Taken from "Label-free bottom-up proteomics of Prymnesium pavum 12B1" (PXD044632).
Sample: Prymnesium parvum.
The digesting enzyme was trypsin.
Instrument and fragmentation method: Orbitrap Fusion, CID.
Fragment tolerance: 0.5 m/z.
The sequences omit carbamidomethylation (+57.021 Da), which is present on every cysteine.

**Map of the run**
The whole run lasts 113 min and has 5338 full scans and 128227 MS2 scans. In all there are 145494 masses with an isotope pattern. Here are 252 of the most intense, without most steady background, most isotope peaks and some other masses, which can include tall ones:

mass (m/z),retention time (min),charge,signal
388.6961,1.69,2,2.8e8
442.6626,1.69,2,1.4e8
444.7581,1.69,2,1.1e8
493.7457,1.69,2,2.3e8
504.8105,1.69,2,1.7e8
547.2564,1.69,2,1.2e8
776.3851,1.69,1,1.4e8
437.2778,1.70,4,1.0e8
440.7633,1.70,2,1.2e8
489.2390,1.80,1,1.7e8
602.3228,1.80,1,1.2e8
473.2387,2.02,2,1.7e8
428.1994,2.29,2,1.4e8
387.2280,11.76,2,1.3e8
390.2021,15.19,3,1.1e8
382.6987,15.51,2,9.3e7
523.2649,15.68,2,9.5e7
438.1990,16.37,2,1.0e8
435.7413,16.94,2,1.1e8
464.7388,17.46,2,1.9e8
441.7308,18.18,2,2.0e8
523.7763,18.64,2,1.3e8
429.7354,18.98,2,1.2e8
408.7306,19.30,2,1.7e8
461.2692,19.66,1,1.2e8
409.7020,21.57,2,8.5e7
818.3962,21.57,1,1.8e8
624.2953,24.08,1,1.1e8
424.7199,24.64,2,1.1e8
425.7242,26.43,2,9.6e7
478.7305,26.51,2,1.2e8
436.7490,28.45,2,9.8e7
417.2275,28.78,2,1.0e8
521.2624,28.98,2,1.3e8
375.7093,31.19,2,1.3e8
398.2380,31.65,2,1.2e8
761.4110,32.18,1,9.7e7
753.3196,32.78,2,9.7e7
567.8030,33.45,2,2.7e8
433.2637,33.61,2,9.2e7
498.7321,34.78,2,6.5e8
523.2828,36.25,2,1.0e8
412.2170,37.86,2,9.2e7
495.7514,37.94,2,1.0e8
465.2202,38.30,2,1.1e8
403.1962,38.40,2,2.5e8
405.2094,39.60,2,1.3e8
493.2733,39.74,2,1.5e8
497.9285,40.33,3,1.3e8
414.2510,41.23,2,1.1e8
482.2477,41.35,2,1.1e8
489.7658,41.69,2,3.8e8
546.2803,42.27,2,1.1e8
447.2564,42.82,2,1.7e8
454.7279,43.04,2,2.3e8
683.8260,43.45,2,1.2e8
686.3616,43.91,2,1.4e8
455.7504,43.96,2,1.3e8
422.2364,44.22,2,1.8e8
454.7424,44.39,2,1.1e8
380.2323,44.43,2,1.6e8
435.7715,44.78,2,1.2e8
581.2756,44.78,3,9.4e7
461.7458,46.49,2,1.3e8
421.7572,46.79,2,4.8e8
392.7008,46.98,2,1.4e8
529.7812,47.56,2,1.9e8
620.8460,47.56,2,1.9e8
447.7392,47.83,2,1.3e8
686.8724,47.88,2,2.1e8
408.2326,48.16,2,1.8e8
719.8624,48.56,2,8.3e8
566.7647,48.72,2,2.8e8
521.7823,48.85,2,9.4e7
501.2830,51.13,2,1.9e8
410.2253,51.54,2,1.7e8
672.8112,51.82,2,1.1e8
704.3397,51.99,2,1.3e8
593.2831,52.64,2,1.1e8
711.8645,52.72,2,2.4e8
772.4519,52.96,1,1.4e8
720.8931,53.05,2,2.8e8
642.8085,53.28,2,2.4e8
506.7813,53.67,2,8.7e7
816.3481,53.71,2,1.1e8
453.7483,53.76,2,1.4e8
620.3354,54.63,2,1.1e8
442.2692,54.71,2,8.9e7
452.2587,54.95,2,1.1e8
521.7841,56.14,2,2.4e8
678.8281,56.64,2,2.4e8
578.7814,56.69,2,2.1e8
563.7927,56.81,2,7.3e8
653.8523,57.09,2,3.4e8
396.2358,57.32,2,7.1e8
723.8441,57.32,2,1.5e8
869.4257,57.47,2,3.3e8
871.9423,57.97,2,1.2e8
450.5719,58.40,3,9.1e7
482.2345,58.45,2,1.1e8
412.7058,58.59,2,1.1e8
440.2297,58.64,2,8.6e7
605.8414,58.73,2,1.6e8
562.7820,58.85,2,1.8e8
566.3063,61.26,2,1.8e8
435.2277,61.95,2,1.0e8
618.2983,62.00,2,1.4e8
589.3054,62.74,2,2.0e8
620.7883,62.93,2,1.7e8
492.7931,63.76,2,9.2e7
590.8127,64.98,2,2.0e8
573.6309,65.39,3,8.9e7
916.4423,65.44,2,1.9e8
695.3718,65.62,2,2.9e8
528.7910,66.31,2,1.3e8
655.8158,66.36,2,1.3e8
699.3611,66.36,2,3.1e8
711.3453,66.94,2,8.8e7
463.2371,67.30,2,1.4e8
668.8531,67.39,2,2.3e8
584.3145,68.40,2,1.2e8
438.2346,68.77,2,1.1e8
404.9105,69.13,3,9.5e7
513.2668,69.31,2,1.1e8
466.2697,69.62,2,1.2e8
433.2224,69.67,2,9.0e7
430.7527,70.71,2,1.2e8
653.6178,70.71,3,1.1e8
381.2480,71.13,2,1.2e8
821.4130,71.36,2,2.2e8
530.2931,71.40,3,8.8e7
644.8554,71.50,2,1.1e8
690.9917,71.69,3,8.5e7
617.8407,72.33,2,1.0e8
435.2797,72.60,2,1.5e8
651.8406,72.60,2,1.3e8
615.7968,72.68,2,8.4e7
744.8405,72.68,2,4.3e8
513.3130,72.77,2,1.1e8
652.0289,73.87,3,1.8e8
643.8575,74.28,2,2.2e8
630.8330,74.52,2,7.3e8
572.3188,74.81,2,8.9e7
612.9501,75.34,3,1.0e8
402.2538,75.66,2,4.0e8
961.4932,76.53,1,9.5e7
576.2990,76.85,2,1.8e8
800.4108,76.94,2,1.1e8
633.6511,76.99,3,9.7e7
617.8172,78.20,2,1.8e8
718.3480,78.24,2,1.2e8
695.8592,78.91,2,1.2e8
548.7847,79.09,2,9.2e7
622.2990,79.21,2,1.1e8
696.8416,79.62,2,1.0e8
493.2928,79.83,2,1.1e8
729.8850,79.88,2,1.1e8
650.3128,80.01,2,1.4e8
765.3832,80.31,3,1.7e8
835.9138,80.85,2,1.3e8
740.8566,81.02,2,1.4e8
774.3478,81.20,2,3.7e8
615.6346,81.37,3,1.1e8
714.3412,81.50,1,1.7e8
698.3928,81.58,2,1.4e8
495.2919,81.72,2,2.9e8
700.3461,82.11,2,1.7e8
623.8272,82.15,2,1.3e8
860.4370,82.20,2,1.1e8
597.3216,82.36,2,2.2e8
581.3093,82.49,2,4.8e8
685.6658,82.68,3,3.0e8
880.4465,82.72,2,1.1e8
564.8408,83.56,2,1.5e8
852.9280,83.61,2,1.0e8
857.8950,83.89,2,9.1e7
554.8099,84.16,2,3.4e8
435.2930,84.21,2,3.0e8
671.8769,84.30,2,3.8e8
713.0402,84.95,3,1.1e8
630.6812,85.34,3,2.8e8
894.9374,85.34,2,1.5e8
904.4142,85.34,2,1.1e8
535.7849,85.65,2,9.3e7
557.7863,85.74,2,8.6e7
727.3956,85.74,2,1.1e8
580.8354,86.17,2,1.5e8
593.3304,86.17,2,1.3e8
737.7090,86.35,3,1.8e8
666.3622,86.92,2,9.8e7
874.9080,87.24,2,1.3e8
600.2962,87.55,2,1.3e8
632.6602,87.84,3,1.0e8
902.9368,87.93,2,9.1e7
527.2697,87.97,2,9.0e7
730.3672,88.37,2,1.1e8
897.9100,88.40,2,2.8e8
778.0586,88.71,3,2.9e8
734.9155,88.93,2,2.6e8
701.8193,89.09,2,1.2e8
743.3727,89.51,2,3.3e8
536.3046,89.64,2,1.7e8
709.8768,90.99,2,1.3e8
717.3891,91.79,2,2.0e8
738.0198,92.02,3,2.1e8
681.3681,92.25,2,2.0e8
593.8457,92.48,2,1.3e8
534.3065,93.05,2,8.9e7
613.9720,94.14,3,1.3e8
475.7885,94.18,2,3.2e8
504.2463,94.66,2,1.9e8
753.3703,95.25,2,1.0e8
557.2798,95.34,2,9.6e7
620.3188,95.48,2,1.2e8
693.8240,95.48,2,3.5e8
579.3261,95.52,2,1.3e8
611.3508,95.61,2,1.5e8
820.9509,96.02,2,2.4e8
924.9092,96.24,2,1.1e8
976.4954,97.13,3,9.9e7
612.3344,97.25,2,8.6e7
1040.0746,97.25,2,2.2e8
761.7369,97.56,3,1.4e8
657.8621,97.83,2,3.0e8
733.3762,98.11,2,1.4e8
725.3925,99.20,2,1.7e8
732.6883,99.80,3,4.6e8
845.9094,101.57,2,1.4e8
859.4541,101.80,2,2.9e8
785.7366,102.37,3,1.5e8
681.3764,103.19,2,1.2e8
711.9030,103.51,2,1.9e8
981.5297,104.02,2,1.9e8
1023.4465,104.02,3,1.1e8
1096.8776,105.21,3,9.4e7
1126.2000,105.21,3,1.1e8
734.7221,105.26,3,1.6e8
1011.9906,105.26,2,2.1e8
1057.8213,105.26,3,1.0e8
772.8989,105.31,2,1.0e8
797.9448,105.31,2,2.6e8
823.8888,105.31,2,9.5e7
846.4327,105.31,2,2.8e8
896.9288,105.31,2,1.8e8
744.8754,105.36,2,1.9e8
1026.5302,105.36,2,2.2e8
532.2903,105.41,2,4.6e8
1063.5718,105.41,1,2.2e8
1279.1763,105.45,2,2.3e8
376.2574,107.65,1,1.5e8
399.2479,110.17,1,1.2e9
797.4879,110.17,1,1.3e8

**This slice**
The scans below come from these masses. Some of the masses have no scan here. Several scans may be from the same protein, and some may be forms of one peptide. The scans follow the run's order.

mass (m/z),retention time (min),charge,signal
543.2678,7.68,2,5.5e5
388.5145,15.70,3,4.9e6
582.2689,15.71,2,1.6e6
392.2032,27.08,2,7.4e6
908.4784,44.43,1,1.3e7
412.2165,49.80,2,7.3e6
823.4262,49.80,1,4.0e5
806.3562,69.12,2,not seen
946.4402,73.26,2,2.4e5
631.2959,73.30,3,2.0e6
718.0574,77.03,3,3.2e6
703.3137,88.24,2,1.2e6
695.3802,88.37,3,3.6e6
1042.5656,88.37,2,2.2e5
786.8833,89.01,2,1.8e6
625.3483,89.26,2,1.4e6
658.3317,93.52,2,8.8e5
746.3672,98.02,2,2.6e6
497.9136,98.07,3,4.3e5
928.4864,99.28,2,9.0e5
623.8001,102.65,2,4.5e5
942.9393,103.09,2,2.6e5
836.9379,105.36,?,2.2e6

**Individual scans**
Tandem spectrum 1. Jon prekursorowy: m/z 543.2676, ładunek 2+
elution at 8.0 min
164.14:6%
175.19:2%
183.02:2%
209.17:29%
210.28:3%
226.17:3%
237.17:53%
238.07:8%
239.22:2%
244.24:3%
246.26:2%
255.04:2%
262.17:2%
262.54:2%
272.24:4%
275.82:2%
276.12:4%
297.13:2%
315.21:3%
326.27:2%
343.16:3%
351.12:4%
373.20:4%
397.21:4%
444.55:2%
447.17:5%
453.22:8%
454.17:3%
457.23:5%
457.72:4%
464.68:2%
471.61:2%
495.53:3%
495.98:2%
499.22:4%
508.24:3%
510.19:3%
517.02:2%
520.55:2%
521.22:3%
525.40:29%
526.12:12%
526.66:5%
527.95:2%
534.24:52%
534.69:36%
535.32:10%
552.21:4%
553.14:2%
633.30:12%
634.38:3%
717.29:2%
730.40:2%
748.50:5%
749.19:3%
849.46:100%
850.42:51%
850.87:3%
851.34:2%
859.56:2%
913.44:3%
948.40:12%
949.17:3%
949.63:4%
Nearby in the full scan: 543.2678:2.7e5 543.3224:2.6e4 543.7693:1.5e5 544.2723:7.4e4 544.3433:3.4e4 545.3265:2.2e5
Putative peptide: HVTDVSNASR (0.99)
From: glycerol kinase (AB1Y20_011420, A0AB34IQ28)
Labelled peaks: 849.46 is y8, 237.17 is b2, 850.42 is y8 isotope, 534.69 is p-H2O 2+, 209.17 is a2, 633.30 is y6, 948.40 is y9, 453.22 is b4, 748.50 is y7, 447.17 is y4, 552.21 is b5, 634.38 is y6 isotope, 315.21 is y3-H2O, 454.17 is b4 isotope, 175.19 is y1, 730.40 is y7-H2O, 262.17 is y2, 553.14 is b5 isotope

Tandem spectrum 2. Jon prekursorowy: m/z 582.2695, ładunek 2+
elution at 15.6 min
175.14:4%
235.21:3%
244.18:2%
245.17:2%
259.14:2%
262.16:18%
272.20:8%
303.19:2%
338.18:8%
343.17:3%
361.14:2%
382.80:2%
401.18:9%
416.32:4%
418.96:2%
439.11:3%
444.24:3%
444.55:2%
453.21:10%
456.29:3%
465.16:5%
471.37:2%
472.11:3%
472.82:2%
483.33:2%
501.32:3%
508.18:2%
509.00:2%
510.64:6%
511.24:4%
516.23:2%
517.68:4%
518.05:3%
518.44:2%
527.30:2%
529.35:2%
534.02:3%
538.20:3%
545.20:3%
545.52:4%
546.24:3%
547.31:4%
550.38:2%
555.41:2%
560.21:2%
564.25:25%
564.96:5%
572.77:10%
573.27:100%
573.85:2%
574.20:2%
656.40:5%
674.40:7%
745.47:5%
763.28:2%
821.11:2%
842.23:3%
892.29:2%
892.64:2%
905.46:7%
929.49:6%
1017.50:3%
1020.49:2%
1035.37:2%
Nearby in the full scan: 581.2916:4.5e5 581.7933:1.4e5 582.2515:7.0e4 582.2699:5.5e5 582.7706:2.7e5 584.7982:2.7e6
Putative peptide: EECAEELRK (0.90)
Labelled peaks: 573.27 is p-H2O 2+, 453.21 is y7 2+, 401.18 is b3-H2O, 338.18 is y5 2+, 674.40 is y5, 905.46 is y7, 656.40 is y5-H2O, 745.47 is y6, 416.32 is y3, 472.11 is b4-H2O, 527.30 is y4-H2O, 259.14 is b2, 303.19 is y2

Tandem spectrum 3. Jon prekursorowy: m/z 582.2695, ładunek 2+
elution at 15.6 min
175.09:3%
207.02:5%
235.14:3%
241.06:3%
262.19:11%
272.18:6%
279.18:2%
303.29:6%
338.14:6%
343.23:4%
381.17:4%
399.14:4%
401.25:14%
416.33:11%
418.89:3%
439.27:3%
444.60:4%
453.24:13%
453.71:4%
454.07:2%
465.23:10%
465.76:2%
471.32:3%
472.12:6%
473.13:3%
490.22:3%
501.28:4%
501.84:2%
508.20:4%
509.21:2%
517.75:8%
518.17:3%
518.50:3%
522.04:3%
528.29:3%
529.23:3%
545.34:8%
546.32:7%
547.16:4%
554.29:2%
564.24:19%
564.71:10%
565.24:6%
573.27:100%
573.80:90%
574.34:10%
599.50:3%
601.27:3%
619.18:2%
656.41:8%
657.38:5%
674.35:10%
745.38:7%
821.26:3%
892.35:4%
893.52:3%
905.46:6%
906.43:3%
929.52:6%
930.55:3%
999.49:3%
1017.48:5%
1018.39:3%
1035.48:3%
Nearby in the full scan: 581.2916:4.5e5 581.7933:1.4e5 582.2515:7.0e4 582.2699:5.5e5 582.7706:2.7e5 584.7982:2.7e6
Same precursor as scan 2 and at about the same time. Shared peaks include scan 2's y2, y3, y5, y6, y7 and y7 2+.
Putative peptide: EECAEELRK (0.90)
Labelled peaks: 573.27 is p-H2O 2+, 401.25 is b3-H2O, 453.24 is y7 2+, 416.33 is y3, 674.35 is y5, 656.41 is y5-H2O, 545.34 is y4, 517.75 is y8 2+, 745.38 is y6, 472.12 is b4-H2O, 303.29 is y2, 905.46 is y7, 999.49 is b8-H2O, 906.43 is y7 isotope, 601.27 is b5-H2O, 528.29 is y4-NH3, 490.22 is b4, 241.06 is b2-H2O, 619.18 is b5

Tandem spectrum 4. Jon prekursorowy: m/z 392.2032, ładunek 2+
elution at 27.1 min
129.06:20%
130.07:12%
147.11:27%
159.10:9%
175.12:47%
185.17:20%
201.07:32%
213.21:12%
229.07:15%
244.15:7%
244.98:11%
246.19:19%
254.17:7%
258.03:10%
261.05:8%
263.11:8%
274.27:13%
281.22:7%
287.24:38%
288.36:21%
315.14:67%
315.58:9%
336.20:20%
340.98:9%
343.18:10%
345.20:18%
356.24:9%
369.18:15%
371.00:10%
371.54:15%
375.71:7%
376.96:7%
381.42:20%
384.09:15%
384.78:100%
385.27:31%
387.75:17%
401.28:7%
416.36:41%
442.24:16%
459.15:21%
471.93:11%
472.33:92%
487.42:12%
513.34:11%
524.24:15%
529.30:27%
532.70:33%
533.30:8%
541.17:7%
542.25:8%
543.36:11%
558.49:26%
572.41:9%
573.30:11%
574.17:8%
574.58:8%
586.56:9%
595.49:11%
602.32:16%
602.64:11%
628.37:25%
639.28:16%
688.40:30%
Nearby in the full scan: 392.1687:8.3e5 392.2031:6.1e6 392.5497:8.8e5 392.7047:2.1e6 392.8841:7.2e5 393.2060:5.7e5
Putative peptide: unknown

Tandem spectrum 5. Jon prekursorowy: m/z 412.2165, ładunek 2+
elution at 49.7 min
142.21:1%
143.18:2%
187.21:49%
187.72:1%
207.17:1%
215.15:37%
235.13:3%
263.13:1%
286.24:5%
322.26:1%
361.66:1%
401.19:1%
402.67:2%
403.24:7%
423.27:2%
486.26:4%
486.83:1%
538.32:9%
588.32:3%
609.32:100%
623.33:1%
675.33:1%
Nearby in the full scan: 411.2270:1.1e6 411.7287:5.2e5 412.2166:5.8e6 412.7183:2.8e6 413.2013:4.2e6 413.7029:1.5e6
Putative peptide: TLADTFR (0.99)
From: MHD domain-containing protein (AB1Y20_016613, A0AB34IAB7)
Labelled peaks: 609.32 is y5, 187.21 is a2, 215.15 is b2, 538.32 is y4, 403.24 is p-H2O 2+, 286.24 is b3, 423.27 is y3, 401.19 is b4, 322.26 is y2

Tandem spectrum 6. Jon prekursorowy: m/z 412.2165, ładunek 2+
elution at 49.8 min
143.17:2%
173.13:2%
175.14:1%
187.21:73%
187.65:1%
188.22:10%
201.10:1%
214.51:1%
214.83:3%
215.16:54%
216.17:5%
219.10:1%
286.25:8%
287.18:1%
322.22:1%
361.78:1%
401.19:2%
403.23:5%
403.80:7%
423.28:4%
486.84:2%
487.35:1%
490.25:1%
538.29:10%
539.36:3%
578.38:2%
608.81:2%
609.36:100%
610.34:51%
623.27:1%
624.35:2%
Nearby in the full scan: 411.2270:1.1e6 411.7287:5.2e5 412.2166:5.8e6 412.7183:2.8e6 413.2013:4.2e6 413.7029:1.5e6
Same precursor as scan 5 and at about the same time. Recurring here: scan 5's b2, b3, y3, y4 and y5.
Putative peptide: TLADTFR (0.99)
From: MHD domain-containing protein (AB1Y20_016613, A0AB34IAB7)
Labelled peaks: 609.36 is y5, 187.21 is a2, 215.16 is b2, 610.34 is y5 isotope, 538.29 is y4, 286.25 is b3, 403.23 is p-H2O 2+, 423.28 is y3, 539.36 is y4 isotope

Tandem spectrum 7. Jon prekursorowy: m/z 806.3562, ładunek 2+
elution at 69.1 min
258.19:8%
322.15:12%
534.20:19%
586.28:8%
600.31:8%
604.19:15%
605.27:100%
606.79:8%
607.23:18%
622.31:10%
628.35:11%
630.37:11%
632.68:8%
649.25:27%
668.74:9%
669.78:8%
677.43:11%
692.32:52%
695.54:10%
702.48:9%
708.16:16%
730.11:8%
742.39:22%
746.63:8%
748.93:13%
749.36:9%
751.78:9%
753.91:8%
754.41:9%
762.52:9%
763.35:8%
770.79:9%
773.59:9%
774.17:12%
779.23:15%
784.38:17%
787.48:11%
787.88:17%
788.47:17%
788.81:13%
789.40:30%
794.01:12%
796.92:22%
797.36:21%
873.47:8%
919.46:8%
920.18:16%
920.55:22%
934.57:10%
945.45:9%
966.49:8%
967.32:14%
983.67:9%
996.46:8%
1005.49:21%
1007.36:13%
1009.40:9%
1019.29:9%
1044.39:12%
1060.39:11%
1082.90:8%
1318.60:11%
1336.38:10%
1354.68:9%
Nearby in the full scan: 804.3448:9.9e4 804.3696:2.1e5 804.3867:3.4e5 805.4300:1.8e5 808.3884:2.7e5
Putative peptide: DAAYDAAEISAEETR (0.99)
From: Uncharacterized protein (AB1Y20_021310, A0AB34JKW7)
Labelled peaks: 605.27 is y5, 692.32 is y6, 789.40 is b8-H2O, 797.36 is p-H2O 2+, 1005.49 is y9, 534.20 is y4, 607.23 is b6, 1007.36 is b10, 748.93 is y14 2+, 1318.60 is b13-H2O, 1060.39 is b11-H2O, 934.57 is y8, 1354.68 is y12

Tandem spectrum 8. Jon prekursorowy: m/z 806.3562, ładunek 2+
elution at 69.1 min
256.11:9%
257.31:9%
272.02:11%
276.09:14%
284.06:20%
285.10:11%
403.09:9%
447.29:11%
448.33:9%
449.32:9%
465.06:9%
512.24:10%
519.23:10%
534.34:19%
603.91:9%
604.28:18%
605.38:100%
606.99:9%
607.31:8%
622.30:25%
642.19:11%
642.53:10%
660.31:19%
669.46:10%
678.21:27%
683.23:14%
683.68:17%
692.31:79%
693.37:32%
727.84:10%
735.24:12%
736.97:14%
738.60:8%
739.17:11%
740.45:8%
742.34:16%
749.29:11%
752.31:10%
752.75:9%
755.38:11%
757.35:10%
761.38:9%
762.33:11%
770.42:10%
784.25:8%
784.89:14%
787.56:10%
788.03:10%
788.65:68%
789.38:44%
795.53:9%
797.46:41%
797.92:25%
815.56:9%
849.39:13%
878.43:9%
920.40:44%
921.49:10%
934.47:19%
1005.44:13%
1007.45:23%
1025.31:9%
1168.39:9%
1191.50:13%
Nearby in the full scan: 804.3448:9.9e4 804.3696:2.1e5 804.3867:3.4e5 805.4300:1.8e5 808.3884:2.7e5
The same precursor as scan 7 and at about the same time. Recurring here: scan 7's b6, b10, y4, y5, y6, y8 and y9.
Putative peptide: DAAYDAAEISAEETR (0.99)
From: Uncharacterized protein (AB1Y20_021310, A0AB34JKW7)
Labelled peaks: 605.38 is y5, 692.31 is y6, 920.40 is b9, 789.38 is b8-H2O, 797.46 is p-H2O 2+, 693.37 is y6 isotope, 678.21 is b7, 1007.45 is b10, 660.31 is b7-H2O, 934.47 is y8, 534.34 is y4, 276.09 is y2, 1191.50 is y11, 1005.44 is y9, 921.49 is b9 isotope, 403.09 is b4-H2O or y7 2+, 607.31 is b6

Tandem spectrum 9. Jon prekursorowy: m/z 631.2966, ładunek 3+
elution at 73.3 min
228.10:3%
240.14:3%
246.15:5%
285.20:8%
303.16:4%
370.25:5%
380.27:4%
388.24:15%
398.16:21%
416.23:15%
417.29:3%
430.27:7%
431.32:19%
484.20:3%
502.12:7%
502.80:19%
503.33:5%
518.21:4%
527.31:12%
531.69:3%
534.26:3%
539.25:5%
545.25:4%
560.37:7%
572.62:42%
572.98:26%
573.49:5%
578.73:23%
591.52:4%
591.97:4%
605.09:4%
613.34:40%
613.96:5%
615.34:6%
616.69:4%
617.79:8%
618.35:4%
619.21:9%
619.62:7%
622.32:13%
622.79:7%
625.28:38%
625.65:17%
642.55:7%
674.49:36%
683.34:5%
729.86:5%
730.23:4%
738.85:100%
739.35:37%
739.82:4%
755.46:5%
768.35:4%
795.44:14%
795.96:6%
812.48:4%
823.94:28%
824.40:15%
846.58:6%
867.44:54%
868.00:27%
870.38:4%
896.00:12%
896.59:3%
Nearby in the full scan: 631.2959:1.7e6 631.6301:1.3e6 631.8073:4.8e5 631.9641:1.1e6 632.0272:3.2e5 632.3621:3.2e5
Putative peptide: TGSGIEIDDVSFHQCVK (0.99)
From: MHD domain-containing protein (AB1Y20_016613, A0AB34IAB7)
Labelled peaks: 738.85 is y12 2+, 867.44 is y15 2+, 625.28 is p-H2O 3+, 674.49 is y11 2+, 823.94 is y14 2+ or b15 2+, 578.73 is y15 3+, 398.16 is b5-H2O, 502.80 is y8 2+, 388.24 is y3-H2O or a5, 416.23 is b5, 795.44 is y13 2+, 527.31 is b6-H2O, 896.00 is y16 2+, 285.20 is b4-H2O, 617.79 is y10 2+, 560.37 is y9 2+, 545.25 is b6, 303.16 is b4, 534.26 is y4, 417.29 is b5 isotope

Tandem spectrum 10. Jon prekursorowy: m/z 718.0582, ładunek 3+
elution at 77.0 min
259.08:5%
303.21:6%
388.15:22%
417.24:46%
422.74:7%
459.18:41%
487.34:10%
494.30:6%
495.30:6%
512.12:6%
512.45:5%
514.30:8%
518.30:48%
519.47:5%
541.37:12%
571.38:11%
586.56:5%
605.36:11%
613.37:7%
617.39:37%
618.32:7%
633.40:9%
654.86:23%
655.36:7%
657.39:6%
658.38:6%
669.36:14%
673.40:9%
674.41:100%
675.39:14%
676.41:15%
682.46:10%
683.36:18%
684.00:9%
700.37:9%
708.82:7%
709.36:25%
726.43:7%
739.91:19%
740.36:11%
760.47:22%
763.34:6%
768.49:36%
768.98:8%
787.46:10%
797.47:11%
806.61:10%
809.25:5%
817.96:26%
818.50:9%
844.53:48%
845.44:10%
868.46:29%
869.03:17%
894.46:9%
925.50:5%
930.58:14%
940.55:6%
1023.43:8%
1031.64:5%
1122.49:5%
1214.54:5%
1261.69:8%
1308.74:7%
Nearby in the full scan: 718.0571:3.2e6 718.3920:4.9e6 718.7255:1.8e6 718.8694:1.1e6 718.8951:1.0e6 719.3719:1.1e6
Putative peptide: ALEQVGAKPSDLVGIGVTNQR (0.99)
From: glycerol kinase (AB1Y20_011420, A0AB34IQ28)
Labelled peaks: 674.41 is y6, 518.30 is y4, 844.53 is y8, 417.24 is y3, 617.39 is y5, 768.49 is b16 2+, 868.46 is b18 2+, 817.96 is b17 2+, 654.86 is b13 2+, 739.91 is b15 2+, 683.36 is b14 2+, 675.39 is y6 isotope, 669.36 is b7, 541.37 is b5, 605.36 is b12 2+, 797.47 is b8, 571.38 is y17 3+, 845.44 is y8 isotope, 806.61 is y16 2+, 787.46 is y7, 894.46 is b9, 618.32 is y5 isotope, 1308.74 is b13, 422.74 is y8 2+, 303.21 is y2, 657.39 is y6-NH3, 519.47 is y4 isotope, 586.56 is y11 2+

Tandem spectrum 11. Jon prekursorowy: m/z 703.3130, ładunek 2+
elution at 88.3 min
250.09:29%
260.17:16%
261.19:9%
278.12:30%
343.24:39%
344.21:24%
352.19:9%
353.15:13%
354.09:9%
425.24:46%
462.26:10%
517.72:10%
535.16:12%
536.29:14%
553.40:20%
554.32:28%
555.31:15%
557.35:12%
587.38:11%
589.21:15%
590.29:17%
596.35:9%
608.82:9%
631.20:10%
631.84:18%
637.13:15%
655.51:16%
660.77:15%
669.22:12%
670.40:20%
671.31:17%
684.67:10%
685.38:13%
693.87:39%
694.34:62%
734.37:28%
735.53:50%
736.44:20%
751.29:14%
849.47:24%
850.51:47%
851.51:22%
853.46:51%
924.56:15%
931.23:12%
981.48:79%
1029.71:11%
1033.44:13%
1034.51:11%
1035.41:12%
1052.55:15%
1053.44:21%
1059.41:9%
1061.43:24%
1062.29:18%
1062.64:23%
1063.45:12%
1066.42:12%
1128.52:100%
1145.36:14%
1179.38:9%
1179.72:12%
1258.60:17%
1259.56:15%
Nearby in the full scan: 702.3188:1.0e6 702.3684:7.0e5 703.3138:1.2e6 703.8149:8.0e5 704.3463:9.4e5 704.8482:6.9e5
Putative peptide: NYFGAFDEDSIK (0.99)
From: MHD domain-containing protein (AB1Y20_016613, A0AB34IAB7)
Labelled peaks: 1128.52 is y10, 981.48 is y9, 694.34 is p-H2O 2+, 853.46 is y7, 425.24 is b3, 278.12 is b2, 250.09 is a2, 553.40 is b5, 260.17 is b2-H2O or y2, 924.56 is y8, 536.29 is b5-NH3, 462.26 is y4, 1059.41 is b9

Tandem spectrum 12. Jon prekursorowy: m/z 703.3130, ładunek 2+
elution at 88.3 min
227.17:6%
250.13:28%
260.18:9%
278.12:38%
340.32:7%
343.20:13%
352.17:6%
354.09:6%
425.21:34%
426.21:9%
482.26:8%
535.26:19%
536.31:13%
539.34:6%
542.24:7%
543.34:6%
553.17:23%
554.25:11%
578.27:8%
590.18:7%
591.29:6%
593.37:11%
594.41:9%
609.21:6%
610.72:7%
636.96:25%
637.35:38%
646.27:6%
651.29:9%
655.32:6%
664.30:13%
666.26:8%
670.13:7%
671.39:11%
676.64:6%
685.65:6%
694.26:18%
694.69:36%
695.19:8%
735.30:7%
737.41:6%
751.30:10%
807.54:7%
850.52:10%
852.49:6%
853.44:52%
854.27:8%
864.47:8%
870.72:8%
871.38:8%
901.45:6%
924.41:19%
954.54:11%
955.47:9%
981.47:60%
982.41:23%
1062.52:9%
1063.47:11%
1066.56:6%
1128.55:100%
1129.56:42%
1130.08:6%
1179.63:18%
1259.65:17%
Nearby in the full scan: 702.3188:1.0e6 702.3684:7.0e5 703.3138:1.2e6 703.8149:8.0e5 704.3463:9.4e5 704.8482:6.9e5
Same precursor as scan 11 and at about the same time. The peaks in common include that scan's b2, b3, b5, y7, y8, y9 and y10.
Putative peptide: NYFGAFDEDSIK (0.99)
From: MHD domain-containing protein (AB1Y20_016613, A0AB34IAB7)
Labelled peaks: 1128.55 is y10, 981.47 is y9, 853.44 is y7, 1129.56 is y10 isotope, 278.12 is b2, 637.35 is y11-H2O 2+, 694.69 is p-H2O 2+, 425.21 is b3, 250.13 is a2, 553.17 is b5, 982.41 is y9 isotope, 924.41 is y8, 535.26 is b5-H2O, 1259.65 is b11, 554.25 is b5 isotope, 260.18 is y2, 426.21 is b3 isotope, 482.26 is b4, 854.27 is y7 isotope, 646.27 is y11 2+, 591.29 is y5

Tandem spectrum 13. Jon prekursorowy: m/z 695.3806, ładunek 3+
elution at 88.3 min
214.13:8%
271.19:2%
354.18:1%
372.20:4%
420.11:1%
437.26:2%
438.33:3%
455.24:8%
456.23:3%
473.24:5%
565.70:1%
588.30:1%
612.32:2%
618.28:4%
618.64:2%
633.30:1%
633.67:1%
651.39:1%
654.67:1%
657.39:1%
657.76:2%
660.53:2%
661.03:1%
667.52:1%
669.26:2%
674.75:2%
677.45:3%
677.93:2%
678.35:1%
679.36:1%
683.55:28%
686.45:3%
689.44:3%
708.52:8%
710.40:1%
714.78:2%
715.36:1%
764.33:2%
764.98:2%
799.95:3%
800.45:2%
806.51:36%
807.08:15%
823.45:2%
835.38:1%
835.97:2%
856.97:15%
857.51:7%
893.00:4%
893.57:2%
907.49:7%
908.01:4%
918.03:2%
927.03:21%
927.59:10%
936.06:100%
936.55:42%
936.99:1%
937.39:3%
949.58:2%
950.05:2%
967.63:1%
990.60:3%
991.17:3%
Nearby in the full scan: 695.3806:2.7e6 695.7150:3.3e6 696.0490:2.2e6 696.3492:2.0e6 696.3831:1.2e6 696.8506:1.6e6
Putative peptide: NVGTTPVPSTHGLLSTVLYK (0.90)
From: glycerol kinase (AB1Y20_011420, A0AB34IQ28)
Labelled peaks: 936.06 is y18 2+, 936.55 is y8, 806.51 is y15 2+, 927.03 is y18-H2O 2+, 856.97 is y16 2+, 455.24 is b5-H2O, 214.13 is b2, 708.52 is y13 2+, 907.49 is y17 2+, 473.24 is b5, 372.20 is b4

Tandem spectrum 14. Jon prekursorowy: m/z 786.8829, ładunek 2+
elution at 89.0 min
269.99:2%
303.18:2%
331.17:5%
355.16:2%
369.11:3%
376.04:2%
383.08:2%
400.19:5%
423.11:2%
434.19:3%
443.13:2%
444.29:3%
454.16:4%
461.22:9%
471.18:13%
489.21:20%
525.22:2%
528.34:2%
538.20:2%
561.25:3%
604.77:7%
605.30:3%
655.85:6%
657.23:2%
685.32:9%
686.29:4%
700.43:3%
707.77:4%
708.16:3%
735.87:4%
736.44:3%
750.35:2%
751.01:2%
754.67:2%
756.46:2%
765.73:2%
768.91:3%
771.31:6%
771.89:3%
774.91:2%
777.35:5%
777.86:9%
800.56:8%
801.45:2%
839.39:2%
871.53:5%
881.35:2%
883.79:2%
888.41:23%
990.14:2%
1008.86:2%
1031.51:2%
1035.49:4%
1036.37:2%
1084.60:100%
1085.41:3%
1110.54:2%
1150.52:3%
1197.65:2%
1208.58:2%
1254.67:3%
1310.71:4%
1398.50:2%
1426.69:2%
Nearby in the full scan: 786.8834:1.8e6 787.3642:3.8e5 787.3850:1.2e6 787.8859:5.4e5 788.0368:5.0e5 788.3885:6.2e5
Putative peptide: ASCGLPVSTYFSGVK (0.99)
From: glycerol kinase (AB1Y20_011420, A0AB34IQ28)
Labelled peaks: 1084.60 is y10, 888.41 is y8, 489.21 is b5, 471.18 is b5-H2O, 461.22 is a5, 777.86 is p-H2O 2+, 685.32 is b7, 871.53 is y8-NH3, 707.77 is y13 2+, 686.29 is b7 isotope, 1085.41 is y10 isotope, 1254.67 is y12, 700.43 is y6, 1426.69 is b14

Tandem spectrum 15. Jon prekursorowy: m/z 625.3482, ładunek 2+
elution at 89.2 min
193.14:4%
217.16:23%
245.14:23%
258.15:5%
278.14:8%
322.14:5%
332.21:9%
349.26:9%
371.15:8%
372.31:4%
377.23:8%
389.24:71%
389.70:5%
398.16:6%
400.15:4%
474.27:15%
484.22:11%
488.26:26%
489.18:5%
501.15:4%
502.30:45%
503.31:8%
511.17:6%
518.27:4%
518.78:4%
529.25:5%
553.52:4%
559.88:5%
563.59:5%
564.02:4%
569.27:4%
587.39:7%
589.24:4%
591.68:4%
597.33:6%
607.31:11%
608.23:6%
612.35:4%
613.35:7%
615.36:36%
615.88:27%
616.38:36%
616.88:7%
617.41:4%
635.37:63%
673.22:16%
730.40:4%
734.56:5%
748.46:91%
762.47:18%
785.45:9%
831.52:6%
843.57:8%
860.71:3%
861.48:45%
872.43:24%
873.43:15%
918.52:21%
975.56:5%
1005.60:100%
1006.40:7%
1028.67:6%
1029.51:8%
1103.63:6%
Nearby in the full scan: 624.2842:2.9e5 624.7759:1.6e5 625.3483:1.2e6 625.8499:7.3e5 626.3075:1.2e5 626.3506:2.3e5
Putative peptide: MISGILFVNQK (0.99)
From: MHD domain-containing protein (AB1Y20_016613, A0AB34IAB7)
Labelled peaks: 1005.60 is y9, 748.46 is y6, 389.24 is y3 or b4, 635.37 is y5, 502.30 is b5, 861.48 is y7 or b8, 615.36 is b6, 488.26 is y4, 217.16 is a2, 245.14 is b2, 918.52 is y8, 762.47 is b7, 474.27 is a5, 484.22 is b5-H2O, 332.21 is b3, 587.39 is a6, 1103.63 is b10, 597.33 is b6-H2O, 489.18 is y4 isotope, 559.88 is y10 2+, 975.56 is b9, 258.15 is y2-NH3, 730.40 is y6-H2O

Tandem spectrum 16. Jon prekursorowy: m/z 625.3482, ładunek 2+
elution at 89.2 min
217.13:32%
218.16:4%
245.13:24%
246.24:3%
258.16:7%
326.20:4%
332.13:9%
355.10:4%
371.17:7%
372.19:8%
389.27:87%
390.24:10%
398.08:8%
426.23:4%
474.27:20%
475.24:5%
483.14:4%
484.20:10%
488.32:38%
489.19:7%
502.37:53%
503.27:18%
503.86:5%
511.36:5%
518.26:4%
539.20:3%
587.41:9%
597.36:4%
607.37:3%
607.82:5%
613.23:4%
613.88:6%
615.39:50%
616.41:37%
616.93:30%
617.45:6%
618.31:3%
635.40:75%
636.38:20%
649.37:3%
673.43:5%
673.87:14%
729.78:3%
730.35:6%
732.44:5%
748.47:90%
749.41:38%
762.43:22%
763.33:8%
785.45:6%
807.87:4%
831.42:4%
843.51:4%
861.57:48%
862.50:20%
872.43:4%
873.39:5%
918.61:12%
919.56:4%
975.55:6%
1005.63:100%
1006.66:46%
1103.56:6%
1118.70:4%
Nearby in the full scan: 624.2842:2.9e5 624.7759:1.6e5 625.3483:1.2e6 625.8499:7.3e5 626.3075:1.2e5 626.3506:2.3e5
Same precursor as scan 15 and at about the same time. The peaks in common include scan 15's b7, b9, b10, y4, y5, y6, y8 and y9.
Putative peptide: MISGILFVNQK (0.99)
From: MHD domain-containing protein (AB1Y20_016613, A0AB34IAB7)
Labelled peaks: 1005.63 is y9, 748.47 is y6, 389.27 is y3 or b4, 635.40 is y5, 502.37 is b5, 615.39 is b6, 861.57 is y7, 1006.66 is y9 isotope, 488.32 is y4, 749.41 is y6 isotope, 217.13 is a2, 245.13 is b2, 762.43 is b7, 474.27 is a5, 636.38 is y5 isotope, 862.50 is y7 isotope, 503.27 is b5 isotope, 918.61 is y8, 484.20 is b5-H2O, 332.13 is b3, 587.41 is a6, 763.33 is b7 isotope, 489.19 is y4 isotope, 258.16 is y2-NH3, 1103.56 is b10, 975.55 is b9, 1118.70 is y10, 597.36 is b6-H2O, 919.56 is y8 isotope

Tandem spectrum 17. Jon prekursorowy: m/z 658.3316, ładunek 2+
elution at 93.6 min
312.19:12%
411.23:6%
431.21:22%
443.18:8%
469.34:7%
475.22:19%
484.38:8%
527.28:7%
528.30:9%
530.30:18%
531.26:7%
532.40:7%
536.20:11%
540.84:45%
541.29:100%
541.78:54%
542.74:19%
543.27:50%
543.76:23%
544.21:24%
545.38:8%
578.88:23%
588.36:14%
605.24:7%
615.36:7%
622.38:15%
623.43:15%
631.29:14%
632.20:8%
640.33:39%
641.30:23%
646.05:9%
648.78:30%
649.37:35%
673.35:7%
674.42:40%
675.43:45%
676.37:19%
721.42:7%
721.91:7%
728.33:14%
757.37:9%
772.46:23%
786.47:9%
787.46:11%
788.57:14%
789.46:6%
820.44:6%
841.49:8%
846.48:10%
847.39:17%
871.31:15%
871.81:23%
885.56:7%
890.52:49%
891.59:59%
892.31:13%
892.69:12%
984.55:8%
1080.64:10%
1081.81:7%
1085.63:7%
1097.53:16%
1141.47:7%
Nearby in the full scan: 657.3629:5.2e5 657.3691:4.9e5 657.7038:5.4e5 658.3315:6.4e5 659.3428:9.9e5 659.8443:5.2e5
Putative peptide: [Acetyl]-SDADLLALYHR (0.90)
From: Uncharacterized protein (AB1Y20_023440, A0AB34JH11)
Labelled peaks: 649.37 is p-H2O 2+, 772.46 is y6, 431.21 is b4, 475.22 is y3, 588.36 is y4, 728.33 is b7, 312.19 is y2, 536.20 is y9 2+, 443.18 is y7 2+, 841.49 is b8, 1141.47 is b10, 885.56 is y7

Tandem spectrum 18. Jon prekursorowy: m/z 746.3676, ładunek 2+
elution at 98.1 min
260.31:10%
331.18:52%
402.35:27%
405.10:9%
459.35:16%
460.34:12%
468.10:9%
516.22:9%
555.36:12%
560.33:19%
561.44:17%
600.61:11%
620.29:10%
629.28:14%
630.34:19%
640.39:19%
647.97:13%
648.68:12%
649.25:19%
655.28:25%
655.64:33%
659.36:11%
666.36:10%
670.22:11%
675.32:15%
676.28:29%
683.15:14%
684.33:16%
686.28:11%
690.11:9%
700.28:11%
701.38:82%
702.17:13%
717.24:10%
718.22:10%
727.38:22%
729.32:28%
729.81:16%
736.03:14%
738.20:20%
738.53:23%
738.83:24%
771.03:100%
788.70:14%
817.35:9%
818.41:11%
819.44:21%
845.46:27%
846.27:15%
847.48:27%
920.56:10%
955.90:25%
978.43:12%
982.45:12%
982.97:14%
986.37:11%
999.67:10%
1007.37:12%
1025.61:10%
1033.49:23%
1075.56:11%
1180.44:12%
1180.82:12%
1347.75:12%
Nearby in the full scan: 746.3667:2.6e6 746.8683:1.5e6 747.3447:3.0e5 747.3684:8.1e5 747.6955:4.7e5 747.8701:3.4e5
Putative peptide: DVVDSMVADTGAALK (0.98)
From: glycerol kinase (AB1Y20_011420, A0AB34IQ28)
Labelled peaks: 331.18 is y3, 402.35 is y4, 845.46 is y9, 1033.49 is b10, 560.33 is y6, 459.35 is y5, 846.27 is y9 isotope, 675.32 is y7, 629.28 is b6-H2O, 260.31 is y2, 516.22 is b5, 817.35 is b8

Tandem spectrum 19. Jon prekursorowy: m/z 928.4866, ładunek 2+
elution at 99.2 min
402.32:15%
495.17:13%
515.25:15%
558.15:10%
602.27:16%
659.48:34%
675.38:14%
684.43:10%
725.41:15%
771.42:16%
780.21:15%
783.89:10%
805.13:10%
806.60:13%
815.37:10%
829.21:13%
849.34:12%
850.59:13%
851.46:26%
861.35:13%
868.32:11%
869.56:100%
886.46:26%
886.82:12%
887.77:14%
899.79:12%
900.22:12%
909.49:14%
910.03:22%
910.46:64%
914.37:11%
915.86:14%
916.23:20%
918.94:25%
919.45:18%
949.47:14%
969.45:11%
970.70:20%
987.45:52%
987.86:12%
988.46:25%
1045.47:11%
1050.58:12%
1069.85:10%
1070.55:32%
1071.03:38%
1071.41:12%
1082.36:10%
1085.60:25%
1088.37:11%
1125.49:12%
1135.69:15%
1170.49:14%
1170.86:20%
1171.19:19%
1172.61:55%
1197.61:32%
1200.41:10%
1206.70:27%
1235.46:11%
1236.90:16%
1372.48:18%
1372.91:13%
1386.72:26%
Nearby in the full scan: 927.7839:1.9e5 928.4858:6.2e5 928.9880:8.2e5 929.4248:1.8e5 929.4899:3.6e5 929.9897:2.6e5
Putative peptide: LLADAAESDTPLGSLNLR (0.99)
From: Uncharacterized protein (AB1Y20_023440, A0AB34JH11)
Labelled peaks: 869.56 is y8, 1172.61 is y11, 987.45 is b10, 659.48 is y6, 1197.61 is b12, 886.46 is b9, 1085.60 is y10, 970.70 is y9, 919.45 is p-H2O 2+, 602.27 is y5, 771.42 is b8, 515.25 is y4, 402.32 is y3, 969.45 is b10-H2O, 868.32 is b9-H2O, 684.43 is b7, 815.37 is y16 2+

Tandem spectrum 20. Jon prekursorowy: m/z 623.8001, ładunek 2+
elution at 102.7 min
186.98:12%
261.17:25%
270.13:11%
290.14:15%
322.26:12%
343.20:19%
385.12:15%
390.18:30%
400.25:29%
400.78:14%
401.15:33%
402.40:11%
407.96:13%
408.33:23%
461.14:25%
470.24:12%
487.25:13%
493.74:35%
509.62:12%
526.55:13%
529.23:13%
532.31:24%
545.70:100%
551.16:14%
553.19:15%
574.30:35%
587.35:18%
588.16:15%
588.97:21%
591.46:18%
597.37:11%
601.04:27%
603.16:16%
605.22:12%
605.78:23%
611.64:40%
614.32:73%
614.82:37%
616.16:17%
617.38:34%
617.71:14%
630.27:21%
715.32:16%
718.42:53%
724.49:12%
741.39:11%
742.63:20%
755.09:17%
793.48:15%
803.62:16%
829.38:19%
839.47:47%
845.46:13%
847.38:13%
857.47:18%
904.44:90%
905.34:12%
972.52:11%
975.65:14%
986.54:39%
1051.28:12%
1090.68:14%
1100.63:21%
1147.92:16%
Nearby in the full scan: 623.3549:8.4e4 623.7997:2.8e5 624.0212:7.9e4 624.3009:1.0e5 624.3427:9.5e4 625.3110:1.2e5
Putative peptide: VGWGEWAAGWK (0.99)
From: Autophagy-related protein 9 (AB1Y20_014985, A0AB34JWH4)
Labelled peaks: 545.70 is y9 2+, 904.44 is y8, 614.32 is p-H2O 2+, 718.42 is y6, 839.47 is b8-H2O, 574.30 is y10 2+, 390.18 is y3, 400.25 is b4, 461.14 is y4, 532.31 is y5, 1100.63 is b10, 829.38 is y7-H2O or a8, 343.20 is b3, 857.47 is b8, 715.32 is b6, 847.38 is y7, 529.23 is b5, 905.34 is y8 isotope

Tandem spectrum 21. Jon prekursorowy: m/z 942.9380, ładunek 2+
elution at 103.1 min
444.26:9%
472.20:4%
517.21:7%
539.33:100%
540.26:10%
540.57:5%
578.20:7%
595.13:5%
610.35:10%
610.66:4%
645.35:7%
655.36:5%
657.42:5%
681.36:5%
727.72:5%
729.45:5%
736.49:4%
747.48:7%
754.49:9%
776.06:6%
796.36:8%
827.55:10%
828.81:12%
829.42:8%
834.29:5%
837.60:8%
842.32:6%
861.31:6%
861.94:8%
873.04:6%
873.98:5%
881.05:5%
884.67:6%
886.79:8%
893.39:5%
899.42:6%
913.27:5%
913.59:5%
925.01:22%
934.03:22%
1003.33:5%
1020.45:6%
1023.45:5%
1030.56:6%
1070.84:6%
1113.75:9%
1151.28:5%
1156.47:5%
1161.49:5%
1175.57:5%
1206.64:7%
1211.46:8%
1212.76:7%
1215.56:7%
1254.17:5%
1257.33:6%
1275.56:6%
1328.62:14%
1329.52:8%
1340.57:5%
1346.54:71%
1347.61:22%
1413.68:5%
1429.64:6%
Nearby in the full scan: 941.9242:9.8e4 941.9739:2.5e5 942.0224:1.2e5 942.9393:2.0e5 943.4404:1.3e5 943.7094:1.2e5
Putative peptide: DLPDMTVDDSWAPPVAR (0.90)
From: Myb-like domain-containing protein (AB1Y20_015903, A0AB34JZ45)
Labelled peaks: 539.33 is y5, 1346.54 is b12, 934.03 is p-H2O 2+, 1347.61 is b12 isotope, 1328.62 is b12-H2O, 828.81 is y15 2+, 540.26 is y5 isotope, 610.35 is y6, 1329.52 is b12-H2O isotope, 796.36 is y7, 645.35 is a6, 1275.56 is b11, 657.42 is y12 2+, 655.36 is b6-H2O

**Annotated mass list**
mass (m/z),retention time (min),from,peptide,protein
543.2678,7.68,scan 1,HVTDVSNASR,glycerol kinase (A0AB34IQ28)
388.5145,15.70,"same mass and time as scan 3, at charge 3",EECAEELRK,-
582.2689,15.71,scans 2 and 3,EECAEELRK,-
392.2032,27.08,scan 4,no label,-
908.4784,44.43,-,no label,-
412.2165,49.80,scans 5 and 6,TLADTFR,MHD domain-containing protein (A0AB34IAB7)
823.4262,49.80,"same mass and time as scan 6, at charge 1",TLADTFR,MHD domain-containing protein (A0AB34IAB7)
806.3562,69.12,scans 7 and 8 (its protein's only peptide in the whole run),DAAYDAAEISAEETR,Uncharacterized protein (A0AB34JKW7) (rests on one peptide)
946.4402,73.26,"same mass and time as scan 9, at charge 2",TGSGIEIDDVSFHQCVK,MHD domain-containing protein (A0AB34IAB7)
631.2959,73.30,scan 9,TGSGIEIDDVSFHQCVK,MHD domain-containing protein (A0AB34IAB7)
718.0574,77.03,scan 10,ALEQVGAKPSDLVGIGVTNQR,glycerol kinase (A0AB34IQ28)
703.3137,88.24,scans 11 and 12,NYFGAFDEDSIK,MHD domain-containing protein (A0AB34IAB7)
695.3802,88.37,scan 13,NVGTTPVPSTHGLLSTVLYK,glycerol kinase (A0AB34IQ28)
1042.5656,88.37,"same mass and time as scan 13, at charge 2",NVGTTPVPSTHGLLSTVLYK,glycerol kinase (A0AB34IQ28)
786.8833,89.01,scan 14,ASCGLPVSTYFSGVK,glycerol kinase (A0AB34IQ28)
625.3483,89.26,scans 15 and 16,MISGILFVNQK,MHD domain-containing protein (A0AB34IAB7)
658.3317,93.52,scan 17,[Acetyl]-SDADLLALYHR,Uncharacterized protein (A0AB34JH11)
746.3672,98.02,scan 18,DVVDSMVADTGAALK,glycerol kinase (A0AB34IQ28)
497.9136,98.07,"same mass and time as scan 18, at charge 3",DVVDSMVADTGAALK,glycerol kinase (A0AB34IQ28)
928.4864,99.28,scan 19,LLADAAESDTPLGSLNLR,Uncharacterized protein (A0AB34JH11)
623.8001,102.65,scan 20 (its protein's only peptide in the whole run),VGWGEWAAGWK,Autophagy-related protein 9 (A0AB34JWH4) (rests on one peptide)
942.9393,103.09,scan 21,DLPDMTVDDSWAPPVAR,Myb-like domain-containing protein (A0AB34JZ45)
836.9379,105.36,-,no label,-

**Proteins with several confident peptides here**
- Scans 1, 10, 13, 14 and 18: 5 peptides of glycerol kinase (AB1Y20_011420, A0AB34IQ28). These scans cover residues 86-106, 150-164, 208-217, 304-323 and 422-436 of its 533 residues.
- Scans 5, 6, 9, 11, 12, 15 and 16: 4 peptides of MHD domain-containing protein (AB1Y20_016613, A0AB34IAB7). These scans cover residues 1-11, 27-33, 91-102 and 236-252 of its 431 residues.
- Scans 17 and 19: 2 peptides of Uncharacterized protein (AB1Y20_023440, A0AB34JH11). These scans cover residues 2-12 and 28-45 of its 837 residues.